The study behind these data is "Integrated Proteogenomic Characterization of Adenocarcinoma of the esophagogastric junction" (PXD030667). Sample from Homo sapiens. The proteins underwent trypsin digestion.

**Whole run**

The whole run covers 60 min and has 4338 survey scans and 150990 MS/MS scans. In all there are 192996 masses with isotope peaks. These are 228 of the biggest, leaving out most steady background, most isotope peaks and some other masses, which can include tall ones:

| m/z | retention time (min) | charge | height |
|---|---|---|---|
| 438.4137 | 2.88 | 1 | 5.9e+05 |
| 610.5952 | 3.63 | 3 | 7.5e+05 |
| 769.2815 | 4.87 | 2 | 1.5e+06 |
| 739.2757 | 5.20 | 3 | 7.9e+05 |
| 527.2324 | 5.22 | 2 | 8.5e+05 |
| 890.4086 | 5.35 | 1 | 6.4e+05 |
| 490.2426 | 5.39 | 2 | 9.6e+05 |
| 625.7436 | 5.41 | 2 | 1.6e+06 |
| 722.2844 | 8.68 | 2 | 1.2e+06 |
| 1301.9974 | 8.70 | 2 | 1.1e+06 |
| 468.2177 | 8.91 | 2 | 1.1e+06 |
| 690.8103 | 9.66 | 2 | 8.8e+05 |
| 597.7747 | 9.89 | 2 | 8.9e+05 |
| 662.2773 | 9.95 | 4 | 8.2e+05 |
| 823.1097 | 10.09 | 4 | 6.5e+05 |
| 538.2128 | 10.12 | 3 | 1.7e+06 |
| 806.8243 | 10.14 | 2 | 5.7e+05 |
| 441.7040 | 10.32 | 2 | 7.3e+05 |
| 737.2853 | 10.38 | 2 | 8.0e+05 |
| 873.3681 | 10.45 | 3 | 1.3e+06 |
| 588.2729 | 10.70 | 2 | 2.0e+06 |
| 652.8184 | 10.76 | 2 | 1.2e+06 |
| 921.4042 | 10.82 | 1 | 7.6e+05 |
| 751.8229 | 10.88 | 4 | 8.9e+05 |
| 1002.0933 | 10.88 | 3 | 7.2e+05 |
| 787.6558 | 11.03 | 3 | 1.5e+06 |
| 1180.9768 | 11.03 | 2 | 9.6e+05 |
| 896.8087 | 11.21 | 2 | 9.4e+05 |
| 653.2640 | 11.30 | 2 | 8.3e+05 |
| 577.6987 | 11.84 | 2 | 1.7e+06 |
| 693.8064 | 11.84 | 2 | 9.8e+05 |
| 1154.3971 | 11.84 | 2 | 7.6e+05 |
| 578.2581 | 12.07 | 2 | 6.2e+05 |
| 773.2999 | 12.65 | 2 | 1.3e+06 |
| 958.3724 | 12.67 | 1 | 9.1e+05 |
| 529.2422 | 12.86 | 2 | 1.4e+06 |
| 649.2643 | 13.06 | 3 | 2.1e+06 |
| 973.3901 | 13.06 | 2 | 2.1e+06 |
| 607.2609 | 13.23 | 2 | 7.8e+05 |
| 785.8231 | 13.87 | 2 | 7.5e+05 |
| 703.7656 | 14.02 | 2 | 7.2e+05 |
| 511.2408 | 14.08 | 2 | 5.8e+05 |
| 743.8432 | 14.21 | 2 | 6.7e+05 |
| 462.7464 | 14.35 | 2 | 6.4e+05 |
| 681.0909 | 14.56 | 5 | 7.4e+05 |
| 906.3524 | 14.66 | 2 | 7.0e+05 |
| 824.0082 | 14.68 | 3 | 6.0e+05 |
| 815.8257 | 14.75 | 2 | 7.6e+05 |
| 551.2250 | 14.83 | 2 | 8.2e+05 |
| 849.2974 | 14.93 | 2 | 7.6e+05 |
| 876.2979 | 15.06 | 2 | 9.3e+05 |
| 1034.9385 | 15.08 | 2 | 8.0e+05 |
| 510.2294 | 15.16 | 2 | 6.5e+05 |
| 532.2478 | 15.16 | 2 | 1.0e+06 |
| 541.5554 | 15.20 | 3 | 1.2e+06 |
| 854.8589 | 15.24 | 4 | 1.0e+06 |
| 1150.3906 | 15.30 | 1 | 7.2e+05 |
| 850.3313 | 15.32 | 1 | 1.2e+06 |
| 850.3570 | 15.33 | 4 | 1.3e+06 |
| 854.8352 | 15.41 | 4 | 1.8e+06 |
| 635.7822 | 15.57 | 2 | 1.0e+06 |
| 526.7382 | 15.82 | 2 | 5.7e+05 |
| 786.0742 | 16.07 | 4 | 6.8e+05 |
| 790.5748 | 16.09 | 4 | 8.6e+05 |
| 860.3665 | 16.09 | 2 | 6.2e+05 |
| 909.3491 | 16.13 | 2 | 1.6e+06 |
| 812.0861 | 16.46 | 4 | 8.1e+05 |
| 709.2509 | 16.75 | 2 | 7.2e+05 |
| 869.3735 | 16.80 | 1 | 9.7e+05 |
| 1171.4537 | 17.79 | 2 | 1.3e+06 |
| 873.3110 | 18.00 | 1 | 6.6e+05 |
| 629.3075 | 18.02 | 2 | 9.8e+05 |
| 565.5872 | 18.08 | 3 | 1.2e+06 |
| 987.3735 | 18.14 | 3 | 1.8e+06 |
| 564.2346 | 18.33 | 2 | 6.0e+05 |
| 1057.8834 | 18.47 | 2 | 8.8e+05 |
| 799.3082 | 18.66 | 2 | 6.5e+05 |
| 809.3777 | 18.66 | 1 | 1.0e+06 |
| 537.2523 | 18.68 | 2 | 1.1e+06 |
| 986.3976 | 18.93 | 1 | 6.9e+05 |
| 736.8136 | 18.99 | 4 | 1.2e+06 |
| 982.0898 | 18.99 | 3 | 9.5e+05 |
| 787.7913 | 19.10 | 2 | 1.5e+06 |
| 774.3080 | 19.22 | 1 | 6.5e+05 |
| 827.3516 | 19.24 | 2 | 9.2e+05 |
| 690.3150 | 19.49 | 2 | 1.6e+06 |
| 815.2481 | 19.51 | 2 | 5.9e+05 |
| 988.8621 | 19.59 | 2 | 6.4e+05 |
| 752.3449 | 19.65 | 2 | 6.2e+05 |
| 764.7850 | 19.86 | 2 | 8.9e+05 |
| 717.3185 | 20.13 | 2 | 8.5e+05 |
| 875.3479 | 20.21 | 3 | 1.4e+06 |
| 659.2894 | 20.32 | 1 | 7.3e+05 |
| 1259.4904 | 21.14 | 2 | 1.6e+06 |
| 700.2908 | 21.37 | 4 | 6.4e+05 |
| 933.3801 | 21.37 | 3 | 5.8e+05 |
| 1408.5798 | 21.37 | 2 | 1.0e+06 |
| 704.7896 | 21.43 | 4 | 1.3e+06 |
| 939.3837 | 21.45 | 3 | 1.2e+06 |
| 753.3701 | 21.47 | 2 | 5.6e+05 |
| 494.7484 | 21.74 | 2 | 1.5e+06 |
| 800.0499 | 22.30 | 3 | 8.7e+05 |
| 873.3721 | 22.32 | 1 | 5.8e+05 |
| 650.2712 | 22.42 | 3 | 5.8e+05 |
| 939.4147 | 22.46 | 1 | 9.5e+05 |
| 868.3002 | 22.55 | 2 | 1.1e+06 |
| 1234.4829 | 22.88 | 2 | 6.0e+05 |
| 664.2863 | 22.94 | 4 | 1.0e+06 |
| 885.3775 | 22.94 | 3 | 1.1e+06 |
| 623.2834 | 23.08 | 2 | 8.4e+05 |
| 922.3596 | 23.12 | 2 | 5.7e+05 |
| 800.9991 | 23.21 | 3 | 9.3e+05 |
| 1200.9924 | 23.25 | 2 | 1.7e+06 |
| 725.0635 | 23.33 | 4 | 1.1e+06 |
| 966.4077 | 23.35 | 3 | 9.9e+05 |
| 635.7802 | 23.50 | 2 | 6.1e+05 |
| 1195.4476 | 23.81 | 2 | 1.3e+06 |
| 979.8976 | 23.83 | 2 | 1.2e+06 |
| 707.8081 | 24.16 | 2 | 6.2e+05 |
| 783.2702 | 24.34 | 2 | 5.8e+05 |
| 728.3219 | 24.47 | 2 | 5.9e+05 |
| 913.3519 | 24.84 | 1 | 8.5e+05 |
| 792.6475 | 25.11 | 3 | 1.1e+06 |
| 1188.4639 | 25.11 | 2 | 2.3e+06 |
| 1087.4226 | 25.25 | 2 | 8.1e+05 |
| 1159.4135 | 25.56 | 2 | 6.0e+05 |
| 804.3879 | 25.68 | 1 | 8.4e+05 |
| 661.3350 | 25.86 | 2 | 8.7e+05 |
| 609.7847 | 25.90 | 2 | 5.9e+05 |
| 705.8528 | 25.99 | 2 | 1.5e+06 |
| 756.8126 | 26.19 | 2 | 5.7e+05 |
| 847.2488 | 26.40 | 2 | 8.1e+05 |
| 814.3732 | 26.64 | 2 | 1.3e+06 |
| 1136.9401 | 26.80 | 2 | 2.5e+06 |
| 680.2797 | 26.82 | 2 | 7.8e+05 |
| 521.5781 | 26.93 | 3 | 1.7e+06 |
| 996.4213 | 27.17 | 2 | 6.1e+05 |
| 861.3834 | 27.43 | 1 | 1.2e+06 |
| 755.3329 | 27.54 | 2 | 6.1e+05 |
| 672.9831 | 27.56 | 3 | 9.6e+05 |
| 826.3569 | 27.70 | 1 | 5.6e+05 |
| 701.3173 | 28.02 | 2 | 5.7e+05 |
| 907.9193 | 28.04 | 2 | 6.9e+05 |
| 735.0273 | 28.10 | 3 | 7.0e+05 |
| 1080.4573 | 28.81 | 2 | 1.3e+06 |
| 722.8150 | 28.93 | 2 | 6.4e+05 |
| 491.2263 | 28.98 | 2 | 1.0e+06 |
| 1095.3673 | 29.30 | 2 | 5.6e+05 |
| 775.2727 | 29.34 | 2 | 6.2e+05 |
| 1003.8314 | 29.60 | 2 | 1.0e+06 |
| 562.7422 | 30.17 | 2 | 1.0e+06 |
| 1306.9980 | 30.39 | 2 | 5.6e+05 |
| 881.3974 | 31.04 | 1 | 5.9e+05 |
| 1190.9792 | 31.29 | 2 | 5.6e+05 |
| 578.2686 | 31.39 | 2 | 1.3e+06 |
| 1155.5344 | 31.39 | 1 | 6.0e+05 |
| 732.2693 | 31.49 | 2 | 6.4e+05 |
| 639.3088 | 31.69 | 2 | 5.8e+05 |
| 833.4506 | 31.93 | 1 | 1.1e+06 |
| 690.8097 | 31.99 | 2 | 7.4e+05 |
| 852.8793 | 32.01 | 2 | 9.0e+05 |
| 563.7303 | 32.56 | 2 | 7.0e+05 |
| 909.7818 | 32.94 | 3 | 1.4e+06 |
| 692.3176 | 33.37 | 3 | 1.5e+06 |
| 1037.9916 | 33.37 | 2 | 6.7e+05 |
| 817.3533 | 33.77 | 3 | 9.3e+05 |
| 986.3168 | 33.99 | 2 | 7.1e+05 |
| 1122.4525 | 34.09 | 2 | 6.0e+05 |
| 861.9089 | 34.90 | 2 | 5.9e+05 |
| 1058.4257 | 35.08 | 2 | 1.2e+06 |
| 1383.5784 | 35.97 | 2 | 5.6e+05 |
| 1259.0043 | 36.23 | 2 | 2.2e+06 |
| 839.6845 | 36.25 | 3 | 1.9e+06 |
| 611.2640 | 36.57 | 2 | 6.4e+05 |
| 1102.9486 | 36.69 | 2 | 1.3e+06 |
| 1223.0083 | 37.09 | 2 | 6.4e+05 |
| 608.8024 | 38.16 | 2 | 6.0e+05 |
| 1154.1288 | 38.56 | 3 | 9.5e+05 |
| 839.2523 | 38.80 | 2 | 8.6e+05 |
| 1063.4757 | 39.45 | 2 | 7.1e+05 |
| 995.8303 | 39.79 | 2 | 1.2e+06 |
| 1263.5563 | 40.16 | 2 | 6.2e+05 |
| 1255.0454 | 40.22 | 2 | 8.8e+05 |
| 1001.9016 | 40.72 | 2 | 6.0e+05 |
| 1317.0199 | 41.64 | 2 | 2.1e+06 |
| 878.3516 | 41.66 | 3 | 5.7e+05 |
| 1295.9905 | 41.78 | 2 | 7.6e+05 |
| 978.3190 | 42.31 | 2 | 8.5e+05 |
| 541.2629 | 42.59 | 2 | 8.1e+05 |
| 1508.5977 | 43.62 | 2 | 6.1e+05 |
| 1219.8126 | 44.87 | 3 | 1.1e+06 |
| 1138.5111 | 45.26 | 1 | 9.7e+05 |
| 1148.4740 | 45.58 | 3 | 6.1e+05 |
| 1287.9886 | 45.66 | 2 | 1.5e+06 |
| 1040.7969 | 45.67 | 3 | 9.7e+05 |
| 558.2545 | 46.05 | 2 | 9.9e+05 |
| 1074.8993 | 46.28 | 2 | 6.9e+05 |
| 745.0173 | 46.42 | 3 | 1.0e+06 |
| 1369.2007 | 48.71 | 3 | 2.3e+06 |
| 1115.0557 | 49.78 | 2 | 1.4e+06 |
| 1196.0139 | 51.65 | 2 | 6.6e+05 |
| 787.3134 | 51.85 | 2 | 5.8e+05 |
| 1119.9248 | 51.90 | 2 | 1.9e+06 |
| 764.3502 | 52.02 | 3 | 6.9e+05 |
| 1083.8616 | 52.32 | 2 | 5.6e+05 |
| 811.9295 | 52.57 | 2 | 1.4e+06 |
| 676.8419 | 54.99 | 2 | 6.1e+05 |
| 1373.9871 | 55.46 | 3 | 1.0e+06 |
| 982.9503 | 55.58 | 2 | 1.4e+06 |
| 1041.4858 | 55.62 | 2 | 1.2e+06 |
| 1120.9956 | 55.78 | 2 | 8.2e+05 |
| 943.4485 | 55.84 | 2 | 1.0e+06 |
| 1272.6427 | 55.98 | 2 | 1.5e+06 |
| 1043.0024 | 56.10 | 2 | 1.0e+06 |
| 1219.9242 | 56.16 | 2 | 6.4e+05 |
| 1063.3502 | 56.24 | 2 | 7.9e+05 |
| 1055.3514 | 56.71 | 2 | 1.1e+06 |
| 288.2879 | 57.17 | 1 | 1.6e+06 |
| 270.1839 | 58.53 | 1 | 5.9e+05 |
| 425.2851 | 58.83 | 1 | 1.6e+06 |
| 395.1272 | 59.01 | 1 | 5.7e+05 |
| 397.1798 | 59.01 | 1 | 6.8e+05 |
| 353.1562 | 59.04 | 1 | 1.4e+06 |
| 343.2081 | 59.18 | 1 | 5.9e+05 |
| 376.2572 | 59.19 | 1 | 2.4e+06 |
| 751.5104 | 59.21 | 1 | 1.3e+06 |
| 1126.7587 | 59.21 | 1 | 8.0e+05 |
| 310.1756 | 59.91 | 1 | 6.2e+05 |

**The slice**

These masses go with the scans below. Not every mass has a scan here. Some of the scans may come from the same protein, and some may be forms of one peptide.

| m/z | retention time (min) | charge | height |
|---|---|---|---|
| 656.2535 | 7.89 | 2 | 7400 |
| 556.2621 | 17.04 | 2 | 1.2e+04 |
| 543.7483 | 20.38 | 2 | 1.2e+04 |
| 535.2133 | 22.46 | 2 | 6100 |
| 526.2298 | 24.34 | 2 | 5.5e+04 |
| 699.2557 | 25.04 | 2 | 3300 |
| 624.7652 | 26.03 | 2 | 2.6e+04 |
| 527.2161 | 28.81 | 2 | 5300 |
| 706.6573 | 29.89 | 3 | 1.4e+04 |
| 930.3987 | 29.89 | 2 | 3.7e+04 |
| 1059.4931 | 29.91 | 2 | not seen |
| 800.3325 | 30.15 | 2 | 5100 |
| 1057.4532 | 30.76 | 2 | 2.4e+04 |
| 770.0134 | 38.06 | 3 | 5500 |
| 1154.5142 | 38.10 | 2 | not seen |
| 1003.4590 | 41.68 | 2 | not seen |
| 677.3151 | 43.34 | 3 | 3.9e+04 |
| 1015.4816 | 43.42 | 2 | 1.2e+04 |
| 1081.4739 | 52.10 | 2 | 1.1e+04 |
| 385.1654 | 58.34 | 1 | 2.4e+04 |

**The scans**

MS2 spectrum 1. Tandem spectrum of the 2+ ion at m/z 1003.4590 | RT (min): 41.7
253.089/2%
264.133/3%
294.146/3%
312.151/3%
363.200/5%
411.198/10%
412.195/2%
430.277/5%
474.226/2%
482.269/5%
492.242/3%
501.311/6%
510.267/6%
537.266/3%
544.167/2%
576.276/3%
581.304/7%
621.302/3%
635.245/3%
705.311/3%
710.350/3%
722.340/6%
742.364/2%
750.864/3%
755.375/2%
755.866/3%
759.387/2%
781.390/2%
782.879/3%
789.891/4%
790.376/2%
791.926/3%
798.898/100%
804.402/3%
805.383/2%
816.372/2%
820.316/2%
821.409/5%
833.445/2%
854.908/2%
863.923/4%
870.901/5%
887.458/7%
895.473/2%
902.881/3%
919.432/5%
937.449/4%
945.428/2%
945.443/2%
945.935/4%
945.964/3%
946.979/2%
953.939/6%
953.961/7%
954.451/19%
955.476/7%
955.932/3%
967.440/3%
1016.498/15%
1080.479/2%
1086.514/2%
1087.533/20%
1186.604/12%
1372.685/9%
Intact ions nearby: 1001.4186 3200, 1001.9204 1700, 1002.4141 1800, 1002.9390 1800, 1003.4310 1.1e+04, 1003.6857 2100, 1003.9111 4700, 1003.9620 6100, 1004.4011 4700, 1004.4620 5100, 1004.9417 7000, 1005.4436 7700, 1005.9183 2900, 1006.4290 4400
Matched peaks:
ion	m/z
y4	430.277
y5	501.311
y7	759.387
y8	887.458
y9	1016.498
y10	1087.533
y11	1186.604
y15++	798.898
b5	635.245
b7	820.316
y7-NH3	742.364
y15-H2O++	789.891
y15-NH3++	790.376
y16-NH3++	854.908
b3-H3PO4	312.151
b5-H3PO4	537.266
b7-H3PO4	722.340
b8-H3PO4	821.409
internal-PQGQ	411.198
internal-PQGQV	510.267
internal-PQGQVA	581.304
First choice: S[+79.9663]LEPQGQVAEQEEAAALR
Reliability: confident
Protein: Protein mono-ADP-ribosyltransferase PARP10 (PARP10, Q53GL7)

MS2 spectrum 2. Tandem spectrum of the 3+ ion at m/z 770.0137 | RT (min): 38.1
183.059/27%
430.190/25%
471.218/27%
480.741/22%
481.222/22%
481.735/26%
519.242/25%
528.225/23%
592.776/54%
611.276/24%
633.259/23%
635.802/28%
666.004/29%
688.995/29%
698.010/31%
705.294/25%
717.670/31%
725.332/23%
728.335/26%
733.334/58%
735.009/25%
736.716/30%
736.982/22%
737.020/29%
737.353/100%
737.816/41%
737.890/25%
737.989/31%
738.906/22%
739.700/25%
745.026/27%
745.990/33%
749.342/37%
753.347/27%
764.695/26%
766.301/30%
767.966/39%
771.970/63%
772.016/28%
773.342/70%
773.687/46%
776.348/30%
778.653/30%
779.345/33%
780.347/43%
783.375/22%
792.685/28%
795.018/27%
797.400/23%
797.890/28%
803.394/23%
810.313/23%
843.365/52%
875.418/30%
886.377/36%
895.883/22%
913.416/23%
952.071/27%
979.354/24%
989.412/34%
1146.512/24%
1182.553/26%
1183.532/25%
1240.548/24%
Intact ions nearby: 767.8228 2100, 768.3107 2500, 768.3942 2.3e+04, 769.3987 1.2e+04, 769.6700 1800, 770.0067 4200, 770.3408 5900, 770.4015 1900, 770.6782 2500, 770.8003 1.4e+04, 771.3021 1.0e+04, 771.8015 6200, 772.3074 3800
Matched peaks:
ion	m/z
y5	519.242
y7	749.342
y13++	733.334
b10	843.365
b13	1182.553
b16++	780.347
y11-H2O++	611.276
y15-H3PO4++	797.400
b18-H2O++	886.377
p-H3PO4+++	737.353
First choice: HGGPGPGGPEPELS[+79.9663]PITEGSEAR
Reliability: possible
Protein: RelA-associated inhibitor (PPP1R13L, Q8WUF5), if the peptide is right

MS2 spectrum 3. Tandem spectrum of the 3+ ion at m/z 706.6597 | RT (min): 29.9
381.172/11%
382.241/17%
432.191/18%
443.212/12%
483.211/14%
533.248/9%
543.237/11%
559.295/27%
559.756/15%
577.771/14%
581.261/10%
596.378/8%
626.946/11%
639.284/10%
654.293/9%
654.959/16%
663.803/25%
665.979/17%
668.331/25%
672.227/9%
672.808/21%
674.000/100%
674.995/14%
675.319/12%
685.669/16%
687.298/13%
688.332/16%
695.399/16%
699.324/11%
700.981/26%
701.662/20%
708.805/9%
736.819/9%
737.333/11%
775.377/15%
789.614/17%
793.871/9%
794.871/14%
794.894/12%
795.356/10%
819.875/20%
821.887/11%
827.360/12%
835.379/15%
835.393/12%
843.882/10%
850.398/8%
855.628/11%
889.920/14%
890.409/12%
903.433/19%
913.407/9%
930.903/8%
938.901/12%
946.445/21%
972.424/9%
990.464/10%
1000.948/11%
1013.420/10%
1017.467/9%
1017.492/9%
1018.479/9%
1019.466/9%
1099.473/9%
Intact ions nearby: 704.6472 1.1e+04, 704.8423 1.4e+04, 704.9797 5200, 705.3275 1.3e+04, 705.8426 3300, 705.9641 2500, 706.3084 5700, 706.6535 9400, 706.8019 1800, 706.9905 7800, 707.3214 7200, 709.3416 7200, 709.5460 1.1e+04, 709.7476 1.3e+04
Matched peaks:
ion	m/z
y3	432.191
y4	533.248
y6	775.377
y7	903.433
y8	1017.467
y9++	577.771
y14++	819.875
y16++	938.901
b8	850.398
b13++	736.819
b15++	843.882
b17++	972.424
y7-H2O++	443.212
y11-H2O++	654.293
y16-H3PO4++	889.920
b4-H3PO4	382.241
b7-H3PO4	695.399
b9-H2O	946.445
b11-H3PO4++	559.295
b12-NH3++	663.803
b15-H3PO4++	794.894
b15-NH3++	835.379
p-H3PO4+++	674.000
p-NH3+++	700.981
y8 isotope	1018.479
First choice: KLS[+79.9663]AELAGNHNQELTPC[+57.0215]R
Reliability: confident
Protein: Potassium channel subfamily K member 2 (KCNK2, O95069)

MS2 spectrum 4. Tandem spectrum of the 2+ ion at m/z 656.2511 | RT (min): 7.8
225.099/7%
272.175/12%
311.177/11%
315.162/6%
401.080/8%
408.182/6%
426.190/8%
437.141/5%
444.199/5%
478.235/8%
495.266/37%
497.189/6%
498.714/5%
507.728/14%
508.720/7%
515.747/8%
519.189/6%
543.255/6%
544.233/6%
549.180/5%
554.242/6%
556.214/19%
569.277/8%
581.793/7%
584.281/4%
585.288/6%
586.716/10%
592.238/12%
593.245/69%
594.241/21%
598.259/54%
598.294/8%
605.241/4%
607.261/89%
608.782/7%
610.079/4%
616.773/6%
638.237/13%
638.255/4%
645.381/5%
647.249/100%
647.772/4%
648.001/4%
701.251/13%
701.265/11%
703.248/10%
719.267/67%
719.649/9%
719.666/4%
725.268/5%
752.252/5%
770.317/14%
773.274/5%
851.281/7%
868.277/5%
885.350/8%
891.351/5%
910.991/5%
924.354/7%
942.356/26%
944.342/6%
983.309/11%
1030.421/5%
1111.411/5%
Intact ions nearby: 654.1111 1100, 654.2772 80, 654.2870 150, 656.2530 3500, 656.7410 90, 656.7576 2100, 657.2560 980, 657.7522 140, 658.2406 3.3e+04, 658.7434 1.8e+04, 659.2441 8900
Matched peaks:
ion	m/z
y2	272.175
y5	593.245
y9	1111.411
y9++	556.214
b6	719.267
y5-H3PO4	495.266
y7-H3PO4	770.317
y7-NH3	851.281
y8-H3PO4	885.350
b3-H2O	311.177
b4-H2O	426.190
b6-H2O	701.251
b9-H3PO4	942.356
p-H3PO4++	607.261
p-H2O++	647.249
internal-KDC[+57.0215]D	519.189
First choice: EAKDC[+57.0215]DPGS[+79.9663]PR
Reliability: confident
Protein: Vigilin (HDLBP, Q00341)

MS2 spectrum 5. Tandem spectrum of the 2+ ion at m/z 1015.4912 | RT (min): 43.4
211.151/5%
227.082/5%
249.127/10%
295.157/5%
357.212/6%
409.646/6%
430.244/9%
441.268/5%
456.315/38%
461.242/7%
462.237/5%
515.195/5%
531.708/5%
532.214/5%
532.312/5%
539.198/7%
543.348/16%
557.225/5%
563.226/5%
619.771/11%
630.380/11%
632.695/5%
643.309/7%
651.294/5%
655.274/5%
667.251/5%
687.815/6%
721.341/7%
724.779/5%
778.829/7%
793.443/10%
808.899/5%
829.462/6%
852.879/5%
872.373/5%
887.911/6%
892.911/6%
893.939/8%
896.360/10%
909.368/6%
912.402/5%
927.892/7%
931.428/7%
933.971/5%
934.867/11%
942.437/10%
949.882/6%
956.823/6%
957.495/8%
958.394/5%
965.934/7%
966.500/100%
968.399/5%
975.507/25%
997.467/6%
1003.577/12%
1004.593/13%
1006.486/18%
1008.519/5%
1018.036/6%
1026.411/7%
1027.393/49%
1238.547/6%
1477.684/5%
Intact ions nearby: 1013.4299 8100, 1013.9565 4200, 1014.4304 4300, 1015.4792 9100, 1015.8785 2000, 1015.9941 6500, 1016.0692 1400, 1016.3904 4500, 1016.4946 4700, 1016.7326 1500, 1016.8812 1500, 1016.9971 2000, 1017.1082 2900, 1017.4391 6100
Matched peaks:
ion	m/z
y4	456.315
y5	543.348
y6	630.380
y7	793.443
y9	1003.577
b4	539.198
b6	667.251
b8	896.360
b9	1027.393
b16++	892.911
b17++	942.437
b14-H2O++	778.829
p-H3PO4++	966.500
p-H2O++	1006.486
First choice: RS[+79.9663]SQGATQMPLYSSPIVK
Reliability: possible
Runners-up: RSS[+79.9663]QGATQMPLYSSPIVK (possible)
Protein: Hormone-sensitive lipase (LIPE, Q05469)

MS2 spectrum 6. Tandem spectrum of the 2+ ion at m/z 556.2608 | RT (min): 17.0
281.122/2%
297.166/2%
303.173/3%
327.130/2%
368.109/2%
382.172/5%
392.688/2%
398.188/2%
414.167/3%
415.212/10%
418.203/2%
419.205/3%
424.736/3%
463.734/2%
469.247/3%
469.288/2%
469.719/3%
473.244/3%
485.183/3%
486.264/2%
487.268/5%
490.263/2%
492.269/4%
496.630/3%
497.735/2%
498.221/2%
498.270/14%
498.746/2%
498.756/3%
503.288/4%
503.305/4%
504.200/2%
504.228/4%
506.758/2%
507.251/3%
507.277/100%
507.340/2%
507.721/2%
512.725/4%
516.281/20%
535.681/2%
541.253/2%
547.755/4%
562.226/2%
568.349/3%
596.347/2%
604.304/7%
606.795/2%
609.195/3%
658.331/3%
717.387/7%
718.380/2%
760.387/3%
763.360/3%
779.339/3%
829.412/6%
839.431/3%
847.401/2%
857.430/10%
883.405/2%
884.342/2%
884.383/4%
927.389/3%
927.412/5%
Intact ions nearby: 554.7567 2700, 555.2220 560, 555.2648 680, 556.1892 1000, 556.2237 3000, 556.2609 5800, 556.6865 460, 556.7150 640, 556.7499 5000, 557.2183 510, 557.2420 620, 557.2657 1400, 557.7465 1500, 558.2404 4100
Matched peaks:
ion	m/z
y3	418.203
y5	604.304
y6	717.387
y7	884.383
y8-H3PO4	857.430
b3-H3PO4	297.166
b6-H3PO4	596.347
b8-H3PO4	839.431
p-H3PO4++	507.277
p-NH3++	547.755
First choice: RAS[+79.9663]LSVQDR
Reliability: confident
Protein: Protein mono-ADP-ribosyltransferase PARP10 (PARP10, Q53GL7)

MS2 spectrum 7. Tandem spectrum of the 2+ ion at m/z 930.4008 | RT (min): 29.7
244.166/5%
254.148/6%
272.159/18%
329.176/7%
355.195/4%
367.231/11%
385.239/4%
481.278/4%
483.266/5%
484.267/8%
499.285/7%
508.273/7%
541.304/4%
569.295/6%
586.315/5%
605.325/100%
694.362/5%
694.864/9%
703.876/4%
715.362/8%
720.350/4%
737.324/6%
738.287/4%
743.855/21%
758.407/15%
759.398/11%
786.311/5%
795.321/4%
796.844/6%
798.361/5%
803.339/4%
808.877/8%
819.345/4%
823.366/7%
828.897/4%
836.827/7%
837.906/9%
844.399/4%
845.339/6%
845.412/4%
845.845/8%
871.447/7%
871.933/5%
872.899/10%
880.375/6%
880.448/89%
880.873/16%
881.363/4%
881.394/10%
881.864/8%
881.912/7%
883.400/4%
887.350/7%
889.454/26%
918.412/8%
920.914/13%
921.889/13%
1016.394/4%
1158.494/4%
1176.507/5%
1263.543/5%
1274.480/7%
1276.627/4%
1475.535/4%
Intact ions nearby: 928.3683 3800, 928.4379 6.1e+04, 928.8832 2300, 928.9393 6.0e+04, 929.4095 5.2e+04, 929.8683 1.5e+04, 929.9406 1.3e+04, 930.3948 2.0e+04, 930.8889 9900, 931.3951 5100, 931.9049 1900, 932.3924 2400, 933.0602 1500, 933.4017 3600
Matched peaks:
ion	m/z
y4	508.273
y5	605.325
y6	720.350
y7	887.350
y8	1016.394
y10	1274.480
y12	1475.535
y12++	738.287
y14++	845.339
y15++	880.873
b3	272.159
b4	385.239
b5	499.285
b6	586.315
b7	715.362
b8	844.399
y8-H3PO4	918.412
y10-H3PO4	1176.507
y11-H3PO4	1263.543
y13-NH3++	786.311
y14-NH3++	836.827
b3-H2O	254.148
b4-H2O	367.231
b5-H2O	481.278
b6-NH3	569.295
a3	244.166
p-H3PO4++	881.394
p-NH3++	921.889
y14++ isotope	845.845
First choice: VATLNSEEES[+79.9663]DPPTYK
Reliability: confident
Protein: Vigilin (HDLBP, Q00341)

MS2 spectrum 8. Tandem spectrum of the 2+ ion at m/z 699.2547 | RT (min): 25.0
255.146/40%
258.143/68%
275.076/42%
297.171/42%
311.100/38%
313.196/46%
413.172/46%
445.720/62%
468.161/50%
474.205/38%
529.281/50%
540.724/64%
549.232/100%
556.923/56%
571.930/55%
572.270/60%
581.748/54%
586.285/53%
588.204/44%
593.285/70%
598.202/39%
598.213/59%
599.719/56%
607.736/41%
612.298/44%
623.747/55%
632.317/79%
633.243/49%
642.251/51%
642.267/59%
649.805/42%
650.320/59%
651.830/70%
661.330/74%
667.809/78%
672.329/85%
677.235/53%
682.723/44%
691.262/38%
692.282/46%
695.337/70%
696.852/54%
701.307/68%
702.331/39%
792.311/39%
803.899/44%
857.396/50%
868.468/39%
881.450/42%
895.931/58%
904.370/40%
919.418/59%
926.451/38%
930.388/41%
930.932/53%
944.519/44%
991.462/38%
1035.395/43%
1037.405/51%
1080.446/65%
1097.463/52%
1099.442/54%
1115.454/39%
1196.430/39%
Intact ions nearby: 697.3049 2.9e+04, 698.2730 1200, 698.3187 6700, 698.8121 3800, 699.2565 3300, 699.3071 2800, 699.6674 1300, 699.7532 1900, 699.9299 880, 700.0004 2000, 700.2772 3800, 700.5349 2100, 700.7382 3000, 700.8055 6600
Matched peaks:
ion	m/z
y5	691.262
y6	792.311
y8	1035.395
y9++	598.213
y2-H2O	258.143
y5-H3PO4	593.285
y9-H3PO4	1097.463
y9-H3PO4++	549.232
First choice: AMC[+57.0215]NETTS[+79.9663]FEK
Reliability: likely
Runners-up: AMC[+57.0215]NETT[+79.9663]SFEK (unlikely)
Protein: FYVE, RhoGEF and PH domain-containing protein 6 (FGD6, Q6ZV73)

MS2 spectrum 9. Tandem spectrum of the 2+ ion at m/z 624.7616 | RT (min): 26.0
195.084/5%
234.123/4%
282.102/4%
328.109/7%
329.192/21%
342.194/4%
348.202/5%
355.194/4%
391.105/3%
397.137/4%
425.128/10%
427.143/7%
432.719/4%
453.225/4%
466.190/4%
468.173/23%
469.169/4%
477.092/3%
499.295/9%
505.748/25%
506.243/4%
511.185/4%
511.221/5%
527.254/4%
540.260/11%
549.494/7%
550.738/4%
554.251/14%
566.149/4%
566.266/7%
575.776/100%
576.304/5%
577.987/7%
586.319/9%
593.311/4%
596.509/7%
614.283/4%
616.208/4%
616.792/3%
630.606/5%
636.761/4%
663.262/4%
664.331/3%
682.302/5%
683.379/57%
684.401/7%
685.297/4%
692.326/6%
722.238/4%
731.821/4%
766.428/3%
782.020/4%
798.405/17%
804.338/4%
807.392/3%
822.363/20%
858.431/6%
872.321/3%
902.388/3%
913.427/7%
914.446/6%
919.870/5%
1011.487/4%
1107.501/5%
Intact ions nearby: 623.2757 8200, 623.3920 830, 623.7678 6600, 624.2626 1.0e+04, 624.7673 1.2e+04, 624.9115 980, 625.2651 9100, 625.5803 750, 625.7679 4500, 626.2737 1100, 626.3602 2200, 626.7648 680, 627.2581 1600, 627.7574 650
Matched peaks:
ion	m/z
y3	329.192
y5	499.295
y6	586.319
y7	683.379
y7++	342.194
y8	798.405
y9	913.427
y10++	505.748
b5	566.149
y11-H3PO4++	540.260
b5-H3PO4	468.173
b9-H3PO4	822.363
p-H3PO4++	575.776
internal-PSGL	355.194
First choice: AS[+79.9663]PDDPSGLPGR
Reliability: confident
Protein: Protein mono-ADP-ribosyltransferase PARP10 (PARP10, Q53GL7)

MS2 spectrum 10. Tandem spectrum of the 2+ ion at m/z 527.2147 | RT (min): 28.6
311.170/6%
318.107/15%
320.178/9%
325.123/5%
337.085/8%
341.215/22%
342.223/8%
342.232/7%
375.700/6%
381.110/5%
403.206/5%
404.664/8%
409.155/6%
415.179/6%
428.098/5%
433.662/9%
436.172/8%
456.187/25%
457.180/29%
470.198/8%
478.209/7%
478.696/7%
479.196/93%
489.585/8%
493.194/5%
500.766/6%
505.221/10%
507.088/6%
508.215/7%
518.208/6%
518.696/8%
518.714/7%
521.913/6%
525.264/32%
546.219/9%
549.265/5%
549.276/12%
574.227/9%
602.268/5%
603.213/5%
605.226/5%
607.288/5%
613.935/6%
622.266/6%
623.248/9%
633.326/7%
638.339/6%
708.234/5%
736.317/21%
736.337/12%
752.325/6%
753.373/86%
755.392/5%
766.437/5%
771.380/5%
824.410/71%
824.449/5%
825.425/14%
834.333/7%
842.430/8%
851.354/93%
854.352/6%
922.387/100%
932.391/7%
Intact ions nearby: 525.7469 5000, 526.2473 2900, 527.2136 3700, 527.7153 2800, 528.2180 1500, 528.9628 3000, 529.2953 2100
Matched peaks:
ion	m/z
y3	341.215
y4	508.215
y5	623.248
y6	736.337
y7	851.354
y8	922.387
b3	318.107
b5	546.219
y5-H3PO4	525.264
y5-H2O	605.226
y6-H3PO4	638.339
y7-H3PO4	753.373
y7-NH3	834.333
y8-H3PO4	824.410
p-H2O++	518.208
p-NH3++	518.714
internal-ADLD	415.179
First choice: MADLDS[+79.9663]PPK
Reliability: confident
Protein: Conserved oligomeric Golgi complex subunit 4 (COG4, Q9H9E3)

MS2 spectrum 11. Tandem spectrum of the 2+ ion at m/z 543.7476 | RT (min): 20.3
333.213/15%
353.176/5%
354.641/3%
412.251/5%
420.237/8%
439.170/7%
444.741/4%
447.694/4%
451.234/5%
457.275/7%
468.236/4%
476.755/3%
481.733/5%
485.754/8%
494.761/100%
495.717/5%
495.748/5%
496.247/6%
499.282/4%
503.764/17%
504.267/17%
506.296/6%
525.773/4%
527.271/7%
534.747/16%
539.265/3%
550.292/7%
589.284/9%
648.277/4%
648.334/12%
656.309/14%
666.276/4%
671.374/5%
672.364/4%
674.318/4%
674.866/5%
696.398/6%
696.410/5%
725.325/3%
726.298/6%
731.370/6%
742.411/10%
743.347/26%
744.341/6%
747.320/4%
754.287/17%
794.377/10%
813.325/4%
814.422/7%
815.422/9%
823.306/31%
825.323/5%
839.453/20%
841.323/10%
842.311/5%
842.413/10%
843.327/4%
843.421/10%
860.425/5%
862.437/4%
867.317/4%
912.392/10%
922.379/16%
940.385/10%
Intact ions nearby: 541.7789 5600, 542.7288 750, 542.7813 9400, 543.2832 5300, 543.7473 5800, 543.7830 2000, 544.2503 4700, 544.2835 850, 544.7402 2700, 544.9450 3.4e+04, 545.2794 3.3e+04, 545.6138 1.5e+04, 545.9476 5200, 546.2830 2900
Matched peaks:
ion	m/z
y3	333.213
y5	648.334
b3	439.170
b5	754.287
b6	841.323
b7	940.385
y6-H3PO4	731.370
b4-H3PO4	527.271
b5-H3PO4	656.309
b6-H3PO4	743.347
b6-H2O	823.306
b7-H3PO4	842.413
b7-H2O	922.379
a5	726.298
a6	813.325
a7	912.392
p-H3PO4++	494.761
p-H2O++	534.747
b7-H3PO4 isotope	843.421
First choice: TRT[+79.9663]WESVK
Reliability: probable
Runners-up: T[+79.9663]RTWESVK (unlikely)
Protein: ADP-sugar pyrophosphatase (NUDT5, Q9UKK9)

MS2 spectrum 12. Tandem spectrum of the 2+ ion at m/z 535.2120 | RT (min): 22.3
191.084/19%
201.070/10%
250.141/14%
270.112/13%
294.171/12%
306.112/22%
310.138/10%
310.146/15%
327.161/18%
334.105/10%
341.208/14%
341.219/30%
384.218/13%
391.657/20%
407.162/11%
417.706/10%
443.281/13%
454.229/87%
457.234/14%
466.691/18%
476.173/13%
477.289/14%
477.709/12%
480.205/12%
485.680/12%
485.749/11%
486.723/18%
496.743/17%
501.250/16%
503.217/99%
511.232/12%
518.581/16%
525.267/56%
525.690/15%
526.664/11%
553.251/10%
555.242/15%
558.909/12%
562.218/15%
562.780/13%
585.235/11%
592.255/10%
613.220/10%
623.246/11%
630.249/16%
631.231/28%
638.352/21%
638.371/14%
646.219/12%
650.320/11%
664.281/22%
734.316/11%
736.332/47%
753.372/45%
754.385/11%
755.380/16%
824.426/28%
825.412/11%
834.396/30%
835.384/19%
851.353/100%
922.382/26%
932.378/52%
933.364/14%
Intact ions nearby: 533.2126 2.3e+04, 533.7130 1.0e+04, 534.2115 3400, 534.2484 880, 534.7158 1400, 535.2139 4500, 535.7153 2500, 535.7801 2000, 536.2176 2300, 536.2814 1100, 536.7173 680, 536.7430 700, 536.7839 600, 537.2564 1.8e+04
Against scan 10, the neutral mass is about 15.99 Da heavier. Shared peaks include scan 10's y3, y5, y6, y7 and y8. Shifted by that mass: that scan's b3 to 334.105, b5 to 562.218.
Matched peaks:
ion	m/z
y3	341.219
y5	623.246
y6	736.332
y7	851.353
y8	922.382
b3	334.105
b5	562.218
y5-H3PO4	525.267
y6-H3PO4	638.352
y7-H3PO4	753.372
y8-H3PO4	824.426
b2-H2O	201.070
b6-H3PO4	631.231
a2	191.084
a3	306.112
p-CH4SO++	503.217
First choice: M[+15.9949]ADLDS[+79.9663]PPK
Reliability: confident
Protein: Conserved oligomeric Golgi complex subunit 4 (COG4, Q9H9E3)

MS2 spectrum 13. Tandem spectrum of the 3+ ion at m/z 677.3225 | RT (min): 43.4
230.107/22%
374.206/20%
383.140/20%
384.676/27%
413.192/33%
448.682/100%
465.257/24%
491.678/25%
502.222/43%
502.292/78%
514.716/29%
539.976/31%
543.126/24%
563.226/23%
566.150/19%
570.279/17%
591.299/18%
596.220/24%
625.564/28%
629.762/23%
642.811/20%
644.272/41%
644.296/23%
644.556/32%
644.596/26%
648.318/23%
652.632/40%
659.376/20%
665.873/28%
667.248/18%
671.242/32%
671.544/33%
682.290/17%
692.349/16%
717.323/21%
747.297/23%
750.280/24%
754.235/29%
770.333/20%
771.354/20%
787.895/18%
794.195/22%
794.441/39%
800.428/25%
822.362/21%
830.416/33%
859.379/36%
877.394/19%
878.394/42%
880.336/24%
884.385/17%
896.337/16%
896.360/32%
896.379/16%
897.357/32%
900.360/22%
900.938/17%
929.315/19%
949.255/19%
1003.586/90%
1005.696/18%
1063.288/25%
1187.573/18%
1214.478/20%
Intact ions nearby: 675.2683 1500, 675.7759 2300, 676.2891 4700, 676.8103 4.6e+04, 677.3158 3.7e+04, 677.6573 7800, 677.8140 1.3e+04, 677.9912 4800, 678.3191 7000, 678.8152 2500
Matched peaks:
ion	m/z
y9	1003.586
y9++	502.292
b5	596.220
b6	667.248
b8	896.360
b8++	448.682
b7-H2O	750.280
b11-H3PO4++	570.279
b16-NH3++	884.385
a3	383.140
internal-PLY	374.206
b8 isotope	897.357
First choice: RSS[+79.9663]QGATQMPLYSSPIVK
Reliability: possible
Runners-up: RS[+79.9663]SQGATQMPLYSSPIVK (possible)
Protein: Hormone-sensitive lipase (LIPE, Q05469)

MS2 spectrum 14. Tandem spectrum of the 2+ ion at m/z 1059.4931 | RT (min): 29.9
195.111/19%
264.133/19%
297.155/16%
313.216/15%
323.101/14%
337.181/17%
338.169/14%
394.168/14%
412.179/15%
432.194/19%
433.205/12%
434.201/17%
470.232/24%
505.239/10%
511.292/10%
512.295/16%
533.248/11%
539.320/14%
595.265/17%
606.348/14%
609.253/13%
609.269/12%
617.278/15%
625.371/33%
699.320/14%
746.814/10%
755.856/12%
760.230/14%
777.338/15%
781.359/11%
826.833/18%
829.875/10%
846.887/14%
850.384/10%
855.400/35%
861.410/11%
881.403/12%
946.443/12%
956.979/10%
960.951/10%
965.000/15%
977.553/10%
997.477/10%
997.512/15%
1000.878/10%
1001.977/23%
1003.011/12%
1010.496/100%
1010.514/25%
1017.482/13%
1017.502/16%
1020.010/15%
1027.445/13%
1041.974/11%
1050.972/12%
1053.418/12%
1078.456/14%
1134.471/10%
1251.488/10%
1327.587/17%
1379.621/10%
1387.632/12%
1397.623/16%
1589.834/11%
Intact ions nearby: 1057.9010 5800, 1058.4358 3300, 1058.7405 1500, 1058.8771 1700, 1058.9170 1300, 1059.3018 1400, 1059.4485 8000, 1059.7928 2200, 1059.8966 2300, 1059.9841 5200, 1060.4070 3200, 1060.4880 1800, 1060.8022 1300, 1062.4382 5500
Matched peaks:
ion	m/z
y4	533.248
y8	1017.482
y15++	855.400
b5	609.269
y12-NH3	1379.621
y15-NH3++	846.887
b5-H3PO4	511.292
b9-H2O	946.443
p-H3PO4++	1010.514
p-NH3++	1050.972
First choice: KLS[+79.9663]AELAGNHNQELTPC[+57.0215]R
Reliability: possible
Protein: Potassium channel subfamily K member 2 (KCNK2, O95069), if the peptide is right

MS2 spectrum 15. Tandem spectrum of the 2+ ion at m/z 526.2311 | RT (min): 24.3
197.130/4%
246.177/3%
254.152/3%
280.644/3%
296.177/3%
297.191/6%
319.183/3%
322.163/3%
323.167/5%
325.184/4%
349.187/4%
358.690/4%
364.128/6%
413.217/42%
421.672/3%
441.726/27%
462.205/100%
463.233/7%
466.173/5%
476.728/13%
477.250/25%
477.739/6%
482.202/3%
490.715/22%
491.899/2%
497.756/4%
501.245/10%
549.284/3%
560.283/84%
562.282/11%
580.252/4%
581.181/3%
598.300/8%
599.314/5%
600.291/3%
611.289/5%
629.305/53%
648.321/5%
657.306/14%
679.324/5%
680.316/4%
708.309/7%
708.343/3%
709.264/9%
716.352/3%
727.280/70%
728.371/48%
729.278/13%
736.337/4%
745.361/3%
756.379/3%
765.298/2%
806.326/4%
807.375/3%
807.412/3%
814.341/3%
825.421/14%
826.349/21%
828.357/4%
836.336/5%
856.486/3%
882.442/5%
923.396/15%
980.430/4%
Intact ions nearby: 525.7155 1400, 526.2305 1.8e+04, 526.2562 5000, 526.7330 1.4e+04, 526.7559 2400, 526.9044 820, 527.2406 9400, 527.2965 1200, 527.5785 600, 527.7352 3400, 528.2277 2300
Matched peaks:
ion	m/z
y2	246.177
y4	463.233
y5	560.283
y5++	280.644
y6	727.280
y7	826.349
y8	923.396
y8++	462.205
y9	980.430
y9++	490.715
b4	325.184
y6-H3PO4	629.305
y6-H2O	709.264
y7-H3PO4	728.371
y8-H3PO4	825.421
y8-H3PO4++	413.217
y9-H3PO4	882.442
y9-H3PO4++	441.726
y9-NH3++	482.202
b8-H3PO4	708.309
b9-H3PO4	807.375
a4	297.191
p-H3PO4++	477.250
First choice: AGPVS[+79.9663]PGC[+57.0215]VK
Reliability: confident
Protein: Protein mono-ADP-ribosyltransferase PARP10 (PARP10, Q53GL7)

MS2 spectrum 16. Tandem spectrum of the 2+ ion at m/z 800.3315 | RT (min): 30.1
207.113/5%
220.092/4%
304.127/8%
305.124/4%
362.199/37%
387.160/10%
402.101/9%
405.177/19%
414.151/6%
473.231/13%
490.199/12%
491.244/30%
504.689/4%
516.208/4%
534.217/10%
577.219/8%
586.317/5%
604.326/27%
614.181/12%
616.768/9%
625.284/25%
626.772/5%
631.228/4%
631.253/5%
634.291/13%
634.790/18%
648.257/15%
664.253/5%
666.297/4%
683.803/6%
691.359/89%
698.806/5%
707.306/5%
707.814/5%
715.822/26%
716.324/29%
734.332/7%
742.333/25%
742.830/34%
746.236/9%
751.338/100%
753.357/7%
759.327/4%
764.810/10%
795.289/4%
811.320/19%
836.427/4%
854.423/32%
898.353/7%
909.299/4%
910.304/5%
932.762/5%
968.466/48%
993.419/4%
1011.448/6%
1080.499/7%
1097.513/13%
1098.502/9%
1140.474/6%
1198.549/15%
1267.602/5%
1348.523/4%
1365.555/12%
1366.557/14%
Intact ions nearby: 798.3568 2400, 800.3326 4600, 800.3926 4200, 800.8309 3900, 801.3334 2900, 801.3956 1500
Matched peaks:
ion	m/z
y3	362.199
y4	491.244
y5	604.326
y6	691.359
y7	854.423
y8	968.466
y9	1097.513
y10	1198.549
y11	1365.555
y12++	764.810
b3	402.101
b6	746.236
b7	909.299
y4-H2O	473.231
y5-H2O	586.317
y11-NH3	1348.523
y11-H3PO4++	634.291
y12-H3PO4++	715.822
b3-H3PO4	304.127
b4-H3PO4	405.177
b5-H3PO4	534.217
b5-H2O	614.181
b6-H3PO4	648.257
b7-H3PO4	811.320
b8-H3PO4	898.353
b9-H3PO4	1011.448
b10-H3PO4	1140.474
a2	207.113
p-H3PO4++	751.338
y11-H3PO4++ isotope	634.790
y12-H3PO4++ isotope	716.324
y11 isotope	1366.557
First choice: AYS[+79.9663]TENYSLESQK
Reliability: confident
Protein: FYVE, RhoGEF and PH domain-containing protein 6 (FGD6, Q6ZV73)

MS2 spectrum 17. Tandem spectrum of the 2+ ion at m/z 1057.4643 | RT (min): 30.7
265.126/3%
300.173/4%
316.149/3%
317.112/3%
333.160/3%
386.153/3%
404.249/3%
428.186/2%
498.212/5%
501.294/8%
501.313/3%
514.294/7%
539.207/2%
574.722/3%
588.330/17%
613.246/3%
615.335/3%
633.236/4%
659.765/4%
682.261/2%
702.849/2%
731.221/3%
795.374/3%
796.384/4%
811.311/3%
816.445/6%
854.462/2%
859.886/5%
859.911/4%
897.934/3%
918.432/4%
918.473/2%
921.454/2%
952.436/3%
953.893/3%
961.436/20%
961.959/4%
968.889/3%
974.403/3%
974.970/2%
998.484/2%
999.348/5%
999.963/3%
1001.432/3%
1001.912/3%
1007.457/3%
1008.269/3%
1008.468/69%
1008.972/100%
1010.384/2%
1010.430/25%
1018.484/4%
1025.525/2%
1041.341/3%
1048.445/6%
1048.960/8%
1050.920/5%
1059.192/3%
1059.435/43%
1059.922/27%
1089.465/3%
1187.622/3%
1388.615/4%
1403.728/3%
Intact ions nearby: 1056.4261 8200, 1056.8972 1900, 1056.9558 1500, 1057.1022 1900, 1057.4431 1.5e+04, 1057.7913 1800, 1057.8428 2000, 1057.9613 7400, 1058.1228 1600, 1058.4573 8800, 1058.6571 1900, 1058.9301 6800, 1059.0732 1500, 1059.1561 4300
Matched peaks:
ion	m/z
y4	404.249
y5	501.294
y6	588.330
y8	816.445
y11	1187.622
y13	1403.728
y15++	795.374
y16++	859.911
b9	1041.341
b5-H3PO4	498.212
b6-H3PO4	613.246
p-H3PO4++	1008.468
p-H2O++	1048.445
p-NH3++	1048.960
internal-EVS	316.149
p-H3PO4++ isotope	1008.972
First choice: S[+79.9663]LDEADSENKEEVSPLGSK
Reliability: probable
Runners-up: SLDEADS[+79.9663]ENKEEVSPLGSK (unlikely)
Protein: FYVE, RhoGEF and PH domain-containing protein 6 (FGD6, Q6ZV73)

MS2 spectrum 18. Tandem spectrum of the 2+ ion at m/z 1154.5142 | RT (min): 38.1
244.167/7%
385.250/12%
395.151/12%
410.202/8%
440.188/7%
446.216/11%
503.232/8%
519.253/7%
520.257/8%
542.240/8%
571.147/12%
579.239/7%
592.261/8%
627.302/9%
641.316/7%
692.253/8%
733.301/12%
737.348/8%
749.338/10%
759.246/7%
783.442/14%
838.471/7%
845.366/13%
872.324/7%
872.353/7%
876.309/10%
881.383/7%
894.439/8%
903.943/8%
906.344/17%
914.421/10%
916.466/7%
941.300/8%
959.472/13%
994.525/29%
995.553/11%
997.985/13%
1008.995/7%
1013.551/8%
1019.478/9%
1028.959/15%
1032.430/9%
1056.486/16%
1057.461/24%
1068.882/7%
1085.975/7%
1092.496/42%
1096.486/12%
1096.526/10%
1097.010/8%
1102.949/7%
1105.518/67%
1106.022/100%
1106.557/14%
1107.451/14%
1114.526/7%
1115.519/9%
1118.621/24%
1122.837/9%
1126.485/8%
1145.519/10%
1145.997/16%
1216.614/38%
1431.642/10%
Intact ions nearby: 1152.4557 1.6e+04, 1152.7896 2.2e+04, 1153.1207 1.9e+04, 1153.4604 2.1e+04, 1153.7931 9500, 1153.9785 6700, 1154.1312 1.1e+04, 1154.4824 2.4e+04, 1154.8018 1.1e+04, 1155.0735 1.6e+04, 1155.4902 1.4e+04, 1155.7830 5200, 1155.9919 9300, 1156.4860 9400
Matched peaks:
ion	m/z
y5	519.253
y7	749.338
y9	959.472
y10	1126.485
y20++	1028.959
y21++	1057.461
y22++	1085.975
b6	503.232
b7-H2O	542.240
p-H3PO4++	1105.518
p-H2O++	1145.519
p-NH3++	1145.997
p-H3PO4++ isotope	1106.022
First choice: HGGPGPGGPEPELS[+79.9663]PITEGSEAR
Reliability: probable
Protein: RelA-associated inhibitor (PPP1R13L, Q8WUF5)

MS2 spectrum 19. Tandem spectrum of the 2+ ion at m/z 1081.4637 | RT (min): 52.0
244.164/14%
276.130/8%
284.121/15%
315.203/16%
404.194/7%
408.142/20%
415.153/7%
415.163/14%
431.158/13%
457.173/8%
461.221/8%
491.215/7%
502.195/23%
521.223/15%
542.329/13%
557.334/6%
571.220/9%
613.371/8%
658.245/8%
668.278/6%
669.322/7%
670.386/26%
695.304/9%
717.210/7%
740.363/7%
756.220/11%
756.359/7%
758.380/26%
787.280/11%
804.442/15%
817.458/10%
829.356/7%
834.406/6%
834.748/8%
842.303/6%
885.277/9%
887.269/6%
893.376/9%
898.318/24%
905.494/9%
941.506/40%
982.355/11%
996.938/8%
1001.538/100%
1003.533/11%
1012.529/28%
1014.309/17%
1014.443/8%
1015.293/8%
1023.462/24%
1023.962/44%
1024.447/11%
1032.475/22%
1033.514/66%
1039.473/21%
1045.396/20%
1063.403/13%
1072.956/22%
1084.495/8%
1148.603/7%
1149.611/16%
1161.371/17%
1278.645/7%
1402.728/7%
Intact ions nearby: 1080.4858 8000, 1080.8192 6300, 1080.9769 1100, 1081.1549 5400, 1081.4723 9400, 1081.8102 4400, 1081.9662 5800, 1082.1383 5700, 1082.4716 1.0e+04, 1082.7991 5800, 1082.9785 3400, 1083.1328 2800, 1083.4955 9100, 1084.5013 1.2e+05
Matched peaks:
ion	m/z
y2	244.164
y3	315.203
y5	542.329
y6	613.371
y7	670.386
y8	817.458
y10	1001.538
y11	1148.603
b3	284.121
b4	415.163
b5	502.195
b7	756.220
b8	885.277
b9	1014.309
b10	1161.371
y19-H3PO4++	996.938
b6-H2O	571.220
b7-H3PO4	658.245
b8-H3PO4	787.280
b10-H3PO4	1063.403
p-H3PO4++	1032.475
p-NH3++	1072.956
internal-FGAQ	404.194
internal-PDMS	431.158
First choice: APDMSSS[+79.9663]EEFPSFGAQVAPK
Reliability: possible
Runners-up: APDMSS[+79.9663]SEEFPSFGAQVAPK (possible)
Protein: Vigilin (HDLBP, Q00341)

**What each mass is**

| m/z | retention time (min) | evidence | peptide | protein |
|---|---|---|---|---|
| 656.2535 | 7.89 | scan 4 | EAKDC[+57.0215]DPGS[+79.9663]PR | HDLBP |
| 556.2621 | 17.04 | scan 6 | RAS[+79.9663]LSVQDR | PARP10 |
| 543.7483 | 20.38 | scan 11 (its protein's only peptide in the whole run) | TRT[+79.9663]WESVK (site uncertain) | NUDT5 (rests on one peptide) |
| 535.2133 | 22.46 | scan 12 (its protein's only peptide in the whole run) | M[+15.9949]ADLDS[+79.9663]PPK | COG4 (rests on one peptide) |
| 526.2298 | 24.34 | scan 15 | AGPVS[+79.9663]PGC[+57.0215]VK | PARP10 |
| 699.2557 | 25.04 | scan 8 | AMC[+57.0215]NETTS[+79.9663]FEK (site uncertain) | FGD6 |
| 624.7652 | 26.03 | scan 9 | AS[+79.9663]PDDPSGLPGR | PARP10 |
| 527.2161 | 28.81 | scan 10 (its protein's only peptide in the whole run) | MADLDS[+79.9663]PPK | COG4 (rests on one peptide) |
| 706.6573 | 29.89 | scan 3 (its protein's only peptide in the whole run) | KLS[+79.9663]AELAGNHNQELTPC[+57.0215]R | KCNK2 (rests on one peptide) |
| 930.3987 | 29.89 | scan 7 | VATLNSEEES[+79.9663]DPPTYK | HDLBP |
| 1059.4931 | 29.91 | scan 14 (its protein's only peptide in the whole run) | KLS[+79.9663]AELAGNHNQELTPC[+57.0215]R (uncertain) | KCNK2, if the peptide is right (rests on one peptide) |
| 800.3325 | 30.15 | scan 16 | AYS[+79.9663]TENYSLESQK | FGD6 |
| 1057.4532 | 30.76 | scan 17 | S[+79.9663]LDEADSENKEEVSPLGSK (site uncertain) | FGD6 |
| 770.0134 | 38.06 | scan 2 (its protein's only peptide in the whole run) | HGGPGPGGPEPELS[+79.9663]PITEGSEAR (uncertain) | PPP1R13L, if the peptide is right (rests on one peptide) |
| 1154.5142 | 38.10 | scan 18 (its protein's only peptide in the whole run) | HGGPGPGGPEPELS[+79.9663]PITEGSEAR | PPP1R13L (rests on one peptide) |
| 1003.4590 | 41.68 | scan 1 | S[+79.9663]LEPQGQVAEQEEAAALR | PARP10 |
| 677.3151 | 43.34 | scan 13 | RSS[+79.9663]QGATQMPLYSSPIVK (site uncertain) | LIPE |
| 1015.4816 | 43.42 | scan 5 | RS[+79.9663]SQGATQMPLYSSPIVK (site uncertain) | LIPE |
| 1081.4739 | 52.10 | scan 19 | APDMSSS[+79.9663]EEFPSFGAQVAPK (site uncertain) | HDLBP |
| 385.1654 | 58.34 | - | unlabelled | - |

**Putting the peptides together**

- Scans 1, 6, 9 and 15: 4 peptides of Protein mono-ADP-ribosyltransferase PARP10 (PARP10, Q53GL7). These scans cover residues 427-436, 663-680, 923-931 and 1010-1021 of its 1025 residues.
- Scans 4, 7 and 19: 3 peptides of Vigilin (HDLBP, Q00341). These scans cover residues 26-41, 936-946 and 1241-1260 of its 1268 residues.
- Scans 8, 16 and 17: 3 peptides of FYVE, RhoGEF and PH domain-containing protein 6 (FGD6, Q6ZV73). These scans cover residues 403-413, 690-702 and 1197-1215 of its 1430 residues.